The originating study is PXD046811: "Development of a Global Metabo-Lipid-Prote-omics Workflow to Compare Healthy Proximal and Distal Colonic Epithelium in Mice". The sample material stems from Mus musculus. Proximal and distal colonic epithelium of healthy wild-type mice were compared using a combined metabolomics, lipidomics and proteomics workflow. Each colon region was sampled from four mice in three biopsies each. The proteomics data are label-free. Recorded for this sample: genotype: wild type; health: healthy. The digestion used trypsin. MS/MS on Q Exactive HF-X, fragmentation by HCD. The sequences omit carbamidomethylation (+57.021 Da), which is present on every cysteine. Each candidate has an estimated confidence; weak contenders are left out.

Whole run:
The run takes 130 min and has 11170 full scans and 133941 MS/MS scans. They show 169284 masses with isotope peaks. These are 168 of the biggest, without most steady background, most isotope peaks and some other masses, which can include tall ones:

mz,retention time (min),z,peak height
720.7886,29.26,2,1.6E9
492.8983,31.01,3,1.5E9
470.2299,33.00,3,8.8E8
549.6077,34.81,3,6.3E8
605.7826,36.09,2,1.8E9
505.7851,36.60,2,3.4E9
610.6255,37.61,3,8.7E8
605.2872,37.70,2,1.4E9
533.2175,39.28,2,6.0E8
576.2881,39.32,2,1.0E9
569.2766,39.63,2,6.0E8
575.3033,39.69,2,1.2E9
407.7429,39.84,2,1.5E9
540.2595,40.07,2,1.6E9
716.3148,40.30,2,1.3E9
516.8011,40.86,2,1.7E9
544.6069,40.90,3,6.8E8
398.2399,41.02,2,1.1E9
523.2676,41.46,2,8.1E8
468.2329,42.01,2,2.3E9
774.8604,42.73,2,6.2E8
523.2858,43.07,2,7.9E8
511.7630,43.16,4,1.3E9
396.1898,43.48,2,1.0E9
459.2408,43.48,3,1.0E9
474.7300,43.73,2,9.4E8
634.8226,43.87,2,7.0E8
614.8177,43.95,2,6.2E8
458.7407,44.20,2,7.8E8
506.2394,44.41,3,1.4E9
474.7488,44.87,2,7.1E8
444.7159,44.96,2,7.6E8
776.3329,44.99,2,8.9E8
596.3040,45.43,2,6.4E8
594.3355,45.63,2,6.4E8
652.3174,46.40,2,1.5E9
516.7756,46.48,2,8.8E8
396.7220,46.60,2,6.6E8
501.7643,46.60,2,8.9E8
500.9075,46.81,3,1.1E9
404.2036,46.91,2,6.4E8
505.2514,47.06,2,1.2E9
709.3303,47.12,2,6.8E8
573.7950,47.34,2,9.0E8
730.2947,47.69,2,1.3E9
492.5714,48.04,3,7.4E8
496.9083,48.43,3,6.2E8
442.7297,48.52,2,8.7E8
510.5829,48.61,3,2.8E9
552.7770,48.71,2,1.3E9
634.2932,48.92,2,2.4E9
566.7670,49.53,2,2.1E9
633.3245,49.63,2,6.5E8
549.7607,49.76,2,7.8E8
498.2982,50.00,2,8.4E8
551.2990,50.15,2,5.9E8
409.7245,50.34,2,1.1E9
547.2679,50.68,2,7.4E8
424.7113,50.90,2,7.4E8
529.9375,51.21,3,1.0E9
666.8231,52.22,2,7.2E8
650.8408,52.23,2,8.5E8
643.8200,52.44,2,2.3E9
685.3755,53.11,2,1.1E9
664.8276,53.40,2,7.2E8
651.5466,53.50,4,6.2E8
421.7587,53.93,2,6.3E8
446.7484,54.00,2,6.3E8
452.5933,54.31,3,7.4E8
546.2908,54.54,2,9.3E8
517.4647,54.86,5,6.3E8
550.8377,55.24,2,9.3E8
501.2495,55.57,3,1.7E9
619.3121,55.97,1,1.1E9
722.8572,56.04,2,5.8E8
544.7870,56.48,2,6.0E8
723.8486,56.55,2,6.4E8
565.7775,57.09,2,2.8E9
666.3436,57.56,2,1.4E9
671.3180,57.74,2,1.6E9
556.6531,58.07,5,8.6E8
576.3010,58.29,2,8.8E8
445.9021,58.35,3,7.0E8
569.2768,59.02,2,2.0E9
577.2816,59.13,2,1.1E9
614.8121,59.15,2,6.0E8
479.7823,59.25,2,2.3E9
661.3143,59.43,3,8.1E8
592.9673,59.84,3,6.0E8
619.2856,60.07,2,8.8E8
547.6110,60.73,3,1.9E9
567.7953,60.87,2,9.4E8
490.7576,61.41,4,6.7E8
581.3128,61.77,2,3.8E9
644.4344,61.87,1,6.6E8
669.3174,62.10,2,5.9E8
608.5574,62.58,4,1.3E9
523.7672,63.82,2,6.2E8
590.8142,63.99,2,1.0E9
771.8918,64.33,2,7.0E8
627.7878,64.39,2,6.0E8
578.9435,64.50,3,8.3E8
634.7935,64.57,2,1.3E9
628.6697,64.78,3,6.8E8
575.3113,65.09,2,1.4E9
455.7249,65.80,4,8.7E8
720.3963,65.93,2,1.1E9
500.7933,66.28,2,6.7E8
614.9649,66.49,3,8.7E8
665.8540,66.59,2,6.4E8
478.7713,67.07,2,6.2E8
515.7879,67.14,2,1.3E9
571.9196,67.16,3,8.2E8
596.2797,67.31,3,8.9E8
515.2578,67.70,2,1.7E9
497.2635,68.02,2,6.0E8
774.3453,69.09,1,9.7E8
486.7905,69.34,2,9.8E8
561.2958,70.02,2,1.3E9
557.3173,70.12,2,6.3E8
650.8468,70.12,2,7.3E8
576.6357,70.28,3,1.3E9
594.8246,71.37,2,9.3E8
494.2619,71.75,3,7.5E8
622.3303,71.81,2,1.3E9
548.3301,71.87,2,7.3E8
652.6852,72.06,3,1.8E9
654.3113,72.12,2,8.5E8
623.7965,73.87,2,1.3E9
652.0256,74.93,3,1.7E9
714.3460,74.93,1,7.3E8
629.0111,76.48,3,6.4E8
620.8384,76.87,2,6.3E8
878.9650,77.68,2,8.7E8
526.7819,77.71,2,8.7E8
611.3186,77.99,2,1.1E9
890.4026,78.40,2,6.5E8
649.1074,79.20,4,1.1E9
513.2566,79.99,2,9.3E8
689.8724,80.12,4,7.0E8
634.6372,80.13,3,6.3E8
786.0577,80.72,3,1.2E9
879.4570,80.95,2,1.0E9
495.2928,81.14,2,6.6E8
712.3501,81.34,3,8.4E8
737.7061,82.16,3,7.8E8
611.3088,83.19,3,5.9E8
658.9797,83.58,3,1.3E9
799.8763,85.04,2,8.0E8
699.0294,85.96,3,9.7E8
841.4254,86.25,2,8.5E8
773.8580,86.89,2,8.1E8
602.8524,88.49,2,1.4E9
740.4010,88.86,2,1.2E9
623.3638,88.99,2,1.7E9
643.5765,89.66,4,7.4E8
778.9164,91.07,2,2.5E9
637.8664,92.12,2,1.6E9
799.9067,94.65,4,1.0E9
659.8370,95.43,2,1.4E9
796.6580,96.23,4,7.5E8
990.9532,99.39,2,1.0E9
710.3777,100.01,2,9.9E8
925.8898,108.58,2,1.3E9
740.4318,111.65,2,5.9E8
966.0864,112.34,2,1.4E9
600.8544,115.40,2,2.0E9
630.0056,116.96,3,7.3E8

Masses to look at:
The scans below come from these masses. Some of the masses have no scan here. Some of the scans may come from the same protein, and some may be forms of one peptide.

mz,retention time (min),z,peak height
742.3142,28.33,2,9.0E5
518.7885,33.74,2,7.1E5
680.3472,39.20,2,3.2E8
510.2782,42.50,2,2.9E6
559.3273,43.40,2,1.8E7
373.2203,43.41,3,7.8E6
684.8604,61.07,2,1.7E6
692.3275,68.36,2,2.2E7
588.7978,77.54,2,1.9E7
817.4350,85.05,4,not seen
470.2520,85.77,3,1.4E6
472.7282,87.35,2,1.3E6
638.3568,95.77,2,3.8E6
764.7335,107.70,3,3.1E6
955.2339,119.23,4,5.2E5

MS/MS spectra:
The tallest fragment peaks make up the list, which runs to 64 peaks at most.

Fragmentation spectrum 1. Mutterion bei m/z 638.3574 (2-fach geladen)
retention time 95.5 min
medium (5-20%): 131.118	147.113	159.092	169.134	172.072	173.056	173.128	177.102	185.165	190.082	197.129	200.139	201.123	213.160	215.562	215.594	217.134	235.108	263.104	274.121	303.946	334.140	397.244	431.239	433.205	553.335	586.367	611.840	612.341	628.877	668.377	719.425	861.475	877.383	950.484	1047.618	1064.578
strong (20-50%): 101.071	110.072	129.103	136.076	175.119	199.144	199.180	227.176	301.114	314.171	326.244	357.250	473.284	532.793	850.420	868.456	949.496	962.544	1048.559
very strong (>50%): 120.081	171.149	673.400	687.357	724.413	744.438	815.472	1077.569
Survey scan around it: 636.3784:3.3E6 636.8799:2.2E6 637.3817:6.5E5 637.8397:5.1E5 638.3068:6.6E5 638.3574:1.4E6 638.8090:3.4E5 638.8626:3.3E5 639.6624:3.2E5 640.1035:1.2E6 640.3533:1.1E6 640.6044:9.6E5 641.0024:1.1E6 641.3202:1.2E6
ID: VVDFAASLANLR
Estimated confidence: 0.99
From: AN1-type zinc finger protein 1 (Zfand1, Q8BFR6)
Identified fragments: imm F = 120.081, a(2) = 171.149, y(1) = 175.119, b(2) = 199.144, b(3) = 314.171, int(DFA) = 334.140, int(VDFA) = 433.205, y(4) = 473.284, y(5) = 586.367, y(6) = 673.400, y(7) = 744.438, y(8) = 815.472, y(9) = 962.544, y(10) = 1077.569
Probable second peptide in the scan: LLVVYPWTQR, charge 2, m/z 637.87; its peaks: b(2) = 227.176, b(3) = 326.244, y(5) = 687.357, y(6) = 850.420, y(7) = 949.496, y(8) = 1048.559

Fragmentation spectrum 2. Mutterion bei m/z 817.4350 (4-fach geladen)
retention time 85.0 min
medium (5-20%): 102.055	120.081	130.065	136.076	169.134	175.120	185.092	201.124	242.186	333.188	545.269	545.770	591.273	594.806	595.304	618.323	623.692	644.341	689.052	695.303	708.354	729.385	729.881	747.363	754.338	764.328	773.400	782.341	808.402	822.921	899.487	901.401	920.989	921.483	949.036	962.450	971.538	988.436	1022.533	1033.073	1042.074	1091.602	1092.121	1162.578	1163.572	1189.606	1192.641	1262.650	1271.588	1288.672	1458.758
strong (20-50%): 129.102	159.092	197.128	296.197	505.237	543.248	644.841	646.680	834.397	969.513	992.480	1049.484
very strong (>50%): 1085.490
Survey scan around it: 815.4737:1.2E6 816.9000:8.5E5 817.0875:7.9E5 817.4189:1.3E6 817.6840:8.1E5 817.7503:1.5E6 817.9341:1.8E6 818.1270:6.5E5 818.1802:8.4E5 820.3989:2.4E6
ID: LKETAESVLKKPVVDCVVSVPSFYTDAER
Estimated confidence: 0.90
From: Heat shock 70 kDa protein 4 (Hspa4, Q61316)
Identified fragments: imm E = 102.055, imm F = 120.081, imm Y = 136.076, y(1) = 175.120, b(2) = 242.186, int(PVV) = 296.197, y(9)^2+ = 543.248, y(5) = 591.273, y(6) = 754.338, b(16)^2+ = 899.487, y(7) = 901.401, b(17)^2+ = 949.036, b(9) = 971.538, y(8) = 988.436, b(19)-H2O^2+ = 1033.073, b(19)^2+ = 1042.074, y(9) = 1085.490, b(20)^2+ = 1091.602, y(11) = 1271.588

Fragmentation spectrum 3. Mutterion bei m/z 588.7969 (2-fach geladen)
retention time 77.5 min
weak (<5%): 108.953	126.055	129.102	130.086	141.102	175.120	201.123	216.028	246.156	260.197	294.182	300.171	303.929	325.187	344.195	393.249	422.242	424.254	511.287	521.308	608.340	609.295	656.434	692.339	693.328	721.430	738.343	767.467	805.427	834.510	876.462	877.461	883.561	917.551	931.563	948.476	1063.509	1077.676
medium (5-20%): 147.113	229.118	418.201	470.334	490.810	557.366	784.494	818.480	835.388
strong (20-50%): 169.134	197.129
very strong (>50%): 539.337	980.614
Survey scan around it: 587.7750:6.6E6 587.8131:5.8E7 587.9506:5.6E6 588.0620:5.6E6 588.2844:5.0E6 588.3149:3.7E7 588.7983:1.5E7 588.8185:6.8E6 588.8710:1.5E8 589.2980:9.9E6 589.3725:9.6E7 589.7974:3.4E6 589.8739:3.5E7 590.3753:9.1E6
ID: LDISGTKDGDR
Estimated confidence: 0.50
Other possibilities: LEEDMEVAIK, 0.05
From: Toll-like receptor 13 (Tlr13, Q6R5N8), if the peptide is right
Identified fragments (best match): y(1) = 175.120, a(2) = 201.123, b(2) = 229.118, y(8)^2+ = 418.201, y(8) = 835.388, y(9) = 948.476, y(10) = 1063.509
Probable second peptide in the scan: VPPVQVSPLIK, charge 2, m/z 588.87; its peaks: y(1) = 147.113, b(2) = 197.129, y(2) = 260.197, b(3) = 294.182, b(4) = 393.249, y(4) = 470.334, b(5) = 521.308, y(5) = 557.366, y(6) = 656.434, y(7) = 784.494, y(8) = 883.561, b(9) = 917.551, y(9) = 980.614, y(10) = 1077.676

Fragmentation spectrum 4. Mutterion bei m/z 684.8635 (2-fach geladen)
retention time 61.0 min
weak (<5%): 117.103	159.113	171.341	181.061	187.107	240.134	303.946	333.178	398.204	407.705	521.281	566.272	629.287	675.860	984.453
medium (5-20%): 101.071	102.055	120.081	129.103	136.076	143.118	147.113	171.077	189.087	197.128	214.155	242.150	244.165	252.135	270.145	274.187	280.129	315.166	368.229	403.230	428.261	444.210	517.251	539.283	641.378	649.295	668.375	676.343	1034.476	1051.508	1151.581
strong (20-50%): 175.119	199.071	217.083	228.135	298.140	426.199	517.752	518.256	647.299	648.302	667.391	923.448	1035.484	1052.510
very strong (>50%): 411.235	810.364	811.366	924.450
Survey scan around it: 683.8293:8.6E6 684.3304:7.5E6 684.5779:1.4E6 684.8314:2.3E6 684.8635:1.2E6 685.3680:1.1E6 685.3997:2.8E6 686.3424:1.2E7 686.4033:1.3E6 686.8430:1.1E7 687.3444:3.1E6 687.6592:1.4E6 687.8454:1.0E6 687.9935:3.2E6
ID: KGDTFTVVCTIK
Estimated confidence: 0.60
From: Mast/stem cell growth factor receptor Kit (Kit, P05532), if the peptide is right
Identified fragments: imm F = 120.081, y(1)-H2O = 129.103, y(1) = 147.113, y(4) = 521.281, p-H2O^2+ = 675.860, p-NH3^2+ = 676.343
Probable second peptide in the scan: ESVQLYEDEVR, charge 2, m/z 683.83; its peaks: y(1) = 175.119, b(2) = 217.083, y(2) = 274.187, y(3) = 403.230, b(4) = 444.210, y(4) = 518.256, y(5) = 647.299, y(6) = 810.364, y(7) = 923.448, y(8) = 1051.508

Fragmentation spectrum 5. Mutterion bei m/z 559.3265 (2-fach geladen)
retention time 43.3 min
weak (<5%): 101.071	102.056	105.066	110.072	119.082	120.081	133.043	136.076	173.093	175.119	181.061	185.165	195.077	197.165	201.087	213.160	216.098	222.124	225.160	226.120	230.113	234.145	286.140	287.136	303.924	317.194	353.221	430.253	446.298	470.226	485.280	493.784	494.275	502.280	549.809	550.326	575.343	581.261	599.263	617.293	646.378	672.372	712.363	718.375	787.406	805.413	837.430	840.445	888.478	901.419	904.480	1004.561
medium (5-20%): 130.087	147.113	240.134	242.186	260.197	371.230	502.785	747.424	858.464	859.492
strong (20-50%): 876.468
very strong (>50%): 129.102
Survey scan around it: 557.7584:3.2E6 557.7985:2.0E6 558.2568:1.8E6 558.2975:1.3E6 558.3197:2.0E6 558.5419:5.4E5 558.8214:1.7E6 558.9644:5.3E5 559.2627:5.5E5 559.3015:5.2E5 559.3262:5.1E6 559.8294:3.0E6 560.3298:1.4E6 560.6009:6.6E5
ID: LKETAESVLK
Estimated confidence: 0.99
From: Heat shock 70 kDa protein 4 (Hspa4, Q61316)
Identified fragments: imm E = 102.056, y(1)-H2O = 129.102, y(1)-NH3 = 130.087, y(1) = 147.113, int(TA) = 173.093, int(VL-CO) = 185.165, int(AE) = 201.087, int(VL) = 213.160, b(2)-NH3 = 225.160, b(2) = 242.186, y(2) = 260.197, b(3)-H2O = 353.221, b(3) = 371.230, y(4) = 446.298, y(9)-H2O^2+ = 493.784, y(9)-NH3^2+ = 494.275, y(9)^2+ = 502.785, p-H2O^2+ = 550.326, y(5) = 575.343, y(6) = 646.378, y(7) = 747.424, b(8)-H2O = 840.445, b(8) = 858.464, y(8) = 876.468, y(9) = 1004.561

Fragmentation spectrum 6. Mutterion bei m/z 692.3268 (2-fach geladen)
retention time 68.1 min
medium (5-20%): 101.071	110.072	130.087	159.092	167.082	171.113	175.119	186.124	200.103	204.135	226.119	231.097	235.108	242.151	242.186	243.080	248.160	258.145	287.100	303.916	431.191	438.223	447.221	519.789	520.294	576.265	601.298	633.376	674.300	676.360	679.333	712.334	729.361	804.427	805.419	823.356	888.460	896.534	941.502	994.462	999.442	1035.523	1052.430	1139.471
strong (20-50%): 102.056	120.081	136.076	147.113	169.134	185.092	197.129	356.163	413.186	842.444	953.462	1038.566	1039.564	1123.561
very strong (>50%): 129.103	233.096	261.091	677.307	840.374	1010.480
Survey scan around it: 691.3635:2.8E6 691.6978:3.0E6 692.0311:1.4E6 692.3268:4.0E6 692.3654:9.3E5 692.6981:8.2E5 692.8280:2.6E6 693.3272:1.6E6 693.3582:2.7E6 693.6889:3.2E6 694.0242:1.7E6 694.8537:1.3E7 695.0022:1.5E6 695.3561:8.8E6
ID: EMLGLYTENEGK
Estimated confidence: 0.99
From: a variant or close relative of Heat shock 70 kDa protein 4 (Hspa4, Q61316)
Identified fragments: a(1) = 102.056, y(1)-H2O = 129.103, y(1)-NH3 = 130.087, imm Y = 136.076, y(1) = 147.113, int(LG) = 171.113, y(2)-H2O = 186.124, y(2) = 204.135, int(TE) = 231.097, a(2) = 233.096, b(2)-H2O = 243.080, b(2) = 261.091, b(3)-H2O = 356.163, b(4)-H2O = 413.186, b(4) = 431.191, y(4) = 447.221, y(5) = 576.265, y(6) = 677.307, y(7)-NH3 = 823.356, y(7) = 840.374, y(8) = 953.462, y(9) = 1010.480, y(10) = 1123.561
Probable second peptide in the scan: LKAYEAQTEPVLQYYQK, charge 3, m/z 691.36; its peaks: b(2) = 242.186, y(4) = 601.298, y(5) = 729.361, b(7) = 804.427, y(6) = 842.444, y(8) = 1038.566

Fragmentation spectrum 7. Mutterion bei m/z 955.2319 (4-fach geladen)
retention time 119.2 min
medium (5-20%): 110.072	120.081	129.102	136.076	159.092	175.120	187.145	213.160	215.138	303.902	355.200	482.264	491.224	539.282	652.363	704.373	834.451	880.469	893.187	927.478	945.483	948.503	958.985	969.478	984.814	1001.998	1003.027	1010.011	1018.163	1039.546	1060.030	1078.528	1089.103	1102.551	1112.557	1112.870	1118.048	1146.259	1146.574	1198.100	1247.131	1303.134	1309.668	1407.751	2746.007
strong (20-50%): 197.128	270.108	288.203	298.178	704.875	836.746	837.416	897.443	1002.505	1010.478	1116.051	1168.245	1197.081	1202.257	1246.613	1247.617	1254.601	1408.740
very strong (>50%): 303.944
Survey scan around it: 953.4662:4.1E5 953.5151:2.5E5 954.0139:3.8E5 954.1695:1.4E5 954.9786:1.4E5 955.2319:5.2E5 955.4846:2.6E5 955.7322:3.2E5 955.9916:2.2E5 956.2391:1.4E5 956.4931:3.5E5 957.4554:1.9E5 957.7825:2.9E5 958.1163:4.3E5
ID: DPGIVGLLTSDQLPPGHCIFYGMIADGIHTN[+0.9840]PAALR
Estimated confidence: 0.25
Other possibilities: DPGIVGLLTSDQ[+0.9840]LPPGHCIFYGMIADGIHTNPAALR, 0.25; DPGIVGLLTSDQLPPGHCIFYGMIADGIHTNPAALR as its M+1 isotope, 0.05
From: N-acetylglucosamine-6-phosphate deacetylase (Amdhd2, Q8JZV7), if the peptide is right
Identified fragments (best match): imm H = 110.072, imm F = 120.081, imm Y = 136.076, y(1) = 175.120, b(3) = 270.108, y(2) = 288.203, b(5) = 482.264, b(6) = 539.282, b(7) = 652.363, y(8) = 880.469, y(27)^3+ = 984.814, y(31)^3+ = 1112.870, y(23)-NH3^2+ = 1246.613, y(24)-NH3^2+ = 1303.134

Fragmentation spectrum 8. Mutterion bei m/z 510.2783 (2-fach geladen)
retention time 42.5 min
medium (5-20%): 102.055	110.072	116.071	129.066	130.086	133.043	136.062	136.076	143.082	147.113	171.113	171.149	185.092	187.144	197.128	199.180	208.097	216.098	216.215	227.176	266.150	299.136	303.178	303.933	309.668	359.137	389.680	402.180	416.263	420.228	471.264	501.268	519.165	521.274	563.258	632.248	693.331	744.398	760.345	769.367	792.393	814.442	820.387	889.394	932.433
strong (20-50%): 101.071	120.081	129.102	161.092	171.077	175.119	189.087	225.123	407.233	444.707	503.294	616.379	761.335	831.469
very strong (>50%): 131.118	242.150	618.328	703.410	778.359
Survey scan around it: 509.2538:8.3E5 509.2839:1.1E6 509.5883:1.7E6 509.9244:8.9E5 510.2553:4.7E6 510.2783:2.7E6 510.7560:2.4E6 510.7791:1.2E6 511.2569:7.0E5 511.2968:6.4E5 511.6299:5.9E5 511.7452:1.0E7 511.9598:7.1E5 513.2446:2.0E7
ID: STQSLSLQR
Estimated confidence: 0.99
From: Uncharacterized protein C11orf96 homolog (Ag2, Q3UPL5)
Identified fragments: imm Q = 101.071, a(2) = 161.092, b(2)-H2O = 171.077, y(1) = 175.119, b(2) = 189.087, b(3)-H2O = 299.136, y(2) = 303.178, y(7)-H2O^2+ = 407.233, y(3) = 416.263, p-H2O^2+ = 501.268, y(4) = 503.294, y(5) = 616.379, y(6) = 703.410, y(7)-NH3 = 814.442, y(7) = 831.469

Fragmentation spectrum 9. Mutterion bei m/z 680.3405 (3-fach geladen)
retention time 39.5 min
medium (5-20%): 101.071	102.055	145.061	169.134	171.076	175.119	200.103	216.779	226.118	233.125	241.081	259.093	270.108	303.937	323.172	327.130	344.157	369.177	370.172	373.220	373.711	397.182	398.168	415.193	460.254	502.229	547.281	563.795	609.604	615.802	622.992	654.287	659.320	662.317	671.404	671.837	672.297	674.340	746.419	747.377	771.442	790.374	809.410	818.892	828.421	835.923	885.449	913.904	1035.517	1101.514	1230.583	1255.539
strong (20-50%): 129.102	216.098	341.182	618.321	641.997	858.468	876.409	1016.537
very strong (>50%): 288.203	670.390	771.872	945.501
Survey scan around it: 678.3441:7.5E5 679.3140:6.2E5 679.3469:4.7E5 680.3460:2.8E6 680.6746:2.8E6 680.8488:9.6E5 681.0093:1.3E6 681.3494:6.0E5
ID: DGPVKPQSPEEEKAGSDLR
Estimated confidence: 0.99
From: Zinc transporter SLC39A7 (Slc39a7, Q31125)
Identified fragments: imm Q = 101.071, imm E = 102.055, a(2) = 145.061, y(1) = 175.119, b(3) = 270.108, y(2) = 288.203, a(4) = 341.182, b(4) = 369.177, y(7)^2+ = 373.711, y(5) = 547.281, y(11)^2+ = 615.802, y(6) = 618.321, y(17)^3+ = 622.992, y(18)^3+ = 641.997, y(12)^2+ = 659.320, p-H2O^3+ = 674.340, y(7) = 746.419, y(14)^2+ = 771.872, b(8) = 809.410, b(16)^2+ = 818.892, y(15)^2+ = 835.923, b(17)^2+ = 876.409, y(16)^2+ = 885.449, b(10) = 1035.517, y(11) = 1230.583
Probable second peptide in the scan: SGAQASSTPLSPTR, charge 2, m/z 680.35; its peaks: b(3) = 216.098, b(4) = 344.157, y(3) = 373.220, b(5) = 415.193, y(4) = 460.254, b(6) = 502.229, y(6) = 670.390, y(8) = 858.468, y(9) = 945.501, y(10) = 1016.537

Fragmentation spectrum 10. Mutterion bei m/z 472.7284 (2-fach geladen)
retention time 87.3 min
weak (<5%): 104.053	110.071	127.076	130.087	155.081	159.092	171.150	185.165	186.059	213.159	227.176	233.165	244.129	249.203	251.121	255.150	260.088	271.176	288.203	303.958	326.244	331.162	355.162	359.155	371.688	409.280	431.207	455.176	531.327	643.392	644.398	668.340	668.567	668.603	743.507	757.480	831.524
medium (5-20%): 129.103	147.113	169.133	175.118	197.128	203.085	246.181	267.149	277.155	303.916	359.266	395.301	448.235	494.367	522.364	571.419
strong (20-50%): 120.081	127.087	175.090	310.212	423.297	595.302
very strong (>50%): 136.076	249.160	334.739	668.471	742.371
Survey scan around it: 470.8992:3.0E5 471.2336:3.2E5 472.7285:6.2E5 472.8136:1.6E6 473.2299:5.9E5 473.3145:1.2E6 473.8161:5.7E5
ID: AMFFCLR
Estimated confidence: 0.99
From: AN1-type zinc finger protein 1 (Zfand1, Q8BFR6)
Identified fragments: imm M = 104.053, imm F = 120.081, a(2) = 175.090, y(1) = 175.118, b(2) = 203.085, y(2)-NH3 = 271.176, y(2) = 288.203, y(5)^2+ = 371.688, y(3)-NH3 = 431.207, y(3) = 448.235, int(FFC) = 455.176, y(4) = 595.302, y(5) = 742.371

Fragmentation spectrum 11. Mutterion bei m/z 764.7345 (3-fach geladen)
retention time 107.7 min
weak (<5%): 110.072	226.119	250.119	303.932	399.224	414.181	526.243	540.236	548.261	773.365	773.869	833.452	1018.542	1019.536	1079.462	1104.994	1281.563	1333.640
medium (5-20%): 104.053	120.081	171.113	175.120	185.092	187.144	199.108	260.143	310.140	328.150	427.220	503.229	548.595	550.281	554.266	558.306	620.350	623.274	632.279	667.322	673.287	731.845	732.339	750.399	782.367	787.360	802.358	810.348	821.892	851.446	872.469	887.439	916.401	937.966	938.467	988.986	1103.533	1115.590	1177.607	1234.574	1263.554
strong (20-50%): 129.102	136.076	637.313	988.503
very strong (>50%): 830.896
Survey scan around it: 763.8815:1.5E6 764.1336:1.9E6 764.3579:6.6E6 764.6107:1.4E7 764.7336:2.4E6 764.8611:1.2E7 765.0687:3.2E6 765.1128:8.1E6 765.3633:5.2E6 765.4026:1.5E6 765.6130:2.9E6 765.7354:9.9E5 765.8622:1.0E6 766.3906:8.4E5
ID: MSSRPISLFASPWTSPTWLK
Estimated confidence: 0.60
From: Lysosomal acid glucosylceramidase (Gba1, P17439), if the peptide is right
Identified fragments: imm M = 104.053, imm F = 120.081, y(1)-H2O = 129.102, y(9)^2+ = 558.306, b(8) = 872.469, y(8) = 1018.542, b(9) = 1019.536, y(9) = 1115.590, b(11) = 1177.607
Probable second peptide in the scan: MKENPMANYTTIPTEVMDHTISPFMR, charge 4, m/z 764.36; its peaks: y(1) = 175.120, b(2) = 260.143, b(4) = 503.229, y(4) = 550.281, y(5) = 637.313, y(6) = 750.399, b(7) = 802.358, y(7) = 851.446, b(8) = 916.401, y(8) = 988.503, b(9) = 1079.462, y(9) = 1103.533, y(10) = 1234.574, b(11) = 1281.563, y(11) = 1333.640

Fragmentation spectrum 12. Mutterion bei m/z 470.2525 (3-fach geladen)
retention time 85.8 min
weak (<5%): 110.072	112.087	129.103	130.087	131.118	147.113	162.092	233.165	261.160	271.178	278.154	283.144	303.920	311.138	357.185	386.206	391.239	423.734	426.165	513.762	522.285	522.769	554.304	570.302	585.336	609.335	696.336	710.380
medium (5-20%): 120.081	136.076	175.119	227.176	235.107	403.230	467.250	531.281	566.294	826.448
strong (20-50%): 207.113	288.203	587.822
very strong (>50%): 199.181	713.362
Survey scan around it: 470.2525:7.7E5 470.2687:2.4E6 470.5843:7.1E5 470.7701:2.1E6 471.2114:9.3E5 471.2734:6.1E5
ID: SFLQSLECLRR
Estimated confidence: 0.99
From: Uncharacterized protein C11orf96 homolog (Ag2, Q3UPL5)
Identified fragments: imm R-NH3 = 112.087, imm F = 120.081, y(1) = 175.119, a(2) = 207.113, b(2) = 235.107, y(6)^2+ = 423.734, y(7)^2+ = 467.250, y(8)-NH3^2+ = 522.769, y(8)^2+ = 531.281, y(9)^2+ = 587.822

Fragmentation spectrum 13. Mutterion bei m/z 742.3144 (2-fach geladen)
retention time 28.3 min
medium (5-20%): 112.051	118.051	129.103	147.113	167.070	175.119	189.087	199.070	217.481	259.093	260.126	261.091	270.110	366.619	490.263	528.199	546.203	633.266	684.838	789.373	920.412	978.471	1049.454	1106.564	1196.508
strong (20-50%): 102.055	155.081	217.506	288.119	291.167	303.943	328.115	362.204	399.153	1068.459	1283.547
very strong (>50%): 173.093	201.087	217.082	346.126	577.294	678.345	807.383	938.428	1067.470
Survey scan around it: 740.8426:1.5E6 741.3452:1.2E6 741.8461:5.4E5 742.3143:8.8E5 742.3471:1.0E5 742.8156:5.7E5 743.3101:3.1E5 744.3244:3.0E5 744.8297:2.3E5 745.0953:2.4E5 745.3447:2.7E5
ID: AESEEMETSQAGSK
Estimated confidence: 0.99
From: Heat shock 70 kDa protein 4 (Hspa4, Q61316)
Identified fragments: imm E = 102.055, y(1)-H2O = 129.103, y(1) = 147.113, a(2) = 173.093, int(TS) = 189.087, int(ES-H2O) = 199.070, b(2) = 201.087, int(ES) = 217.082, int(EE) = 259.093, a(3) = 260.126, int(EM) = 261.091, b(3)-H2O = 270.110, b(3) = 288.119, y(3) = 291.167, int(ESE-H2O) = 328.115, int(ESE) = 346.126, y(4) = 362.204, b(4)-H2O = 399.153, y(5) = 490.263, b(5)-H2O = 528.199, b(5) = 546.203, y(6) = 577.294, y(12)-H2O^2+ = 633.266, y(7) = 678.345, y(8)-H2O = 789.373, y(8) = 807.383, y(9)-H2O = 920.412, y(9) = 938.428, y(10)-H2O = 1049.454, y(10) = 1067.470, y(11) = 1196.508, y(12) = 1283.547

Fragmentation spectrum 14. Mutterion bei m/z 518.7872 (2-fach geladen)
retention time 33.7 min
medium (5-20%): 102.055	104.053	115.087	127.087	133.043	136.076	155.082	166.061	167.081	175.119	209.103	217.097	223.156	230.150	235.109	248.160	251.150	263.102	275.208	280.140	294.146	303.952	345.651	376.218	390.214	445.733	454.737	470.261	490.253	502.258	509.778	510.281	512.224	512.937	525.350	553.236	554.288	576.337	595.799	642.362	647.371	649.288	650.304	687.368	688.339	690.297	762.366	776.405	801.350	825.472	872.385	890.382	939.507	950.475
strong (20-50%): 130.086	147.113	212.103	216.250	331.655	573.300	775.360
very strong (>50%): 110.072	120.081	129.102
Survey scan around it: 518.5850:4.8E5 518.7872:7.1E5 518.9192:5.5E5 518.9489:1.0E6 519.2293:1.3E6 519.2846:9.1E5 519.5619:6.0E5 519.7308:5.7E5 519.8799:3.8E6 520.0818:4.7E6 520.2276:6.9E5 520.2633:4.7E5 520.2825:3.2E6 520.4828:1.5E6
ID: PNYHHLKK
Estimated confidence: 0.99
From: Dynactin subunit 6 (Dctn6, Q9WUB4)
Identified fragments: imm H = 110.072, y(1)-H2O = 129.102, y(1)-NH3 = 130.086, imm Y = 136.076, y(1) = 147.113, b(2) = 212.103, y(2) = 275.208, b(7)^2+ = 445.733, y(7)^2+ = 470.261, p-H2O^2+ = 509.778, p-NH3^2+ = 510.281, b(4) = 512.224, y(4) = 525.350, b(5) = 649.288, b(6) = 762.366, y(6) = 825.472, y(7) = 939.507

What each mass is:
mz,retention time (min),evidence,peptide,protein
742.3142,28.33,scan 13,AESEEMETSQAGSK,Hspa4
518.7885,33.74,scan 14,PNYHHLKK,Dctn6
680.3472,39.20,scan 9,DGPVKPQSPEEEKAGSDLR,Slc39a7
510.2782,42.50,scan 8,STQSLSLQR,Ag2
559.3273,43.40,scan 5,LKETAESVLK,Hspa4
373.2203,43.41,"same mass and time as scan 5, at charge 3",LKETAESVLK,Hspa4
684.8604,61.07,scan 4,KGDTFTVVCTIK (uncertain),"Kit, if the peptide is right"
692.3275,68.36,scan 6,EMLGLYTENEGK,a variant or close relative of Hspa4
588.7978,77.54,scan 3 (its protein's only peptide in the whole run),LDISGTKDGDR (only a guess),"Tlr13, if the peptide is right (rests on one peptide)"
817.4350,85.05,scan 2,LKETAESVLKKPVVDCVVSVPSFYTDAER,Hspa4
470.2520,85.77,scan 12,SFLQSLECLRR,Ag2
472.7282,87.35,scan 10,AMFFCLR,Zfand1
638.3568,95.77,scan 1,VVDFAASLANLR,Zfand1
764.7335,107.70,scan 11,MSSRPISLFASPWTSPTWLK (uncertain),"Gba1, if the peptide is right"
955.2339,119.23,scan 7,DPGIVGLLTSDQLPPGHCIFYGMIADGIHTN[+0.9840]PAALR (only a guess),"Amdhd2, if the peptide is right"

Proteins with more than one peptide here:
- Scans 1 and 10: 2 peptides of AN1-type zinc finger protein 1 (Zfand1, Q8BFR6). These scans cover residues 180-186 and 192-203 of its 268 residues.
- Scans 2, 5, 6 and 13: 4 peptides of Heat shock 70 kDa protein 4 (Hspa4, Q61316) or of its close relatives.
- Scans 8 and 12: 2 peptides of Uncharacterized protein C11orf96 homolog (Ag2, Q3UPL5). These scans cover residues 206-225 of its 246 residues.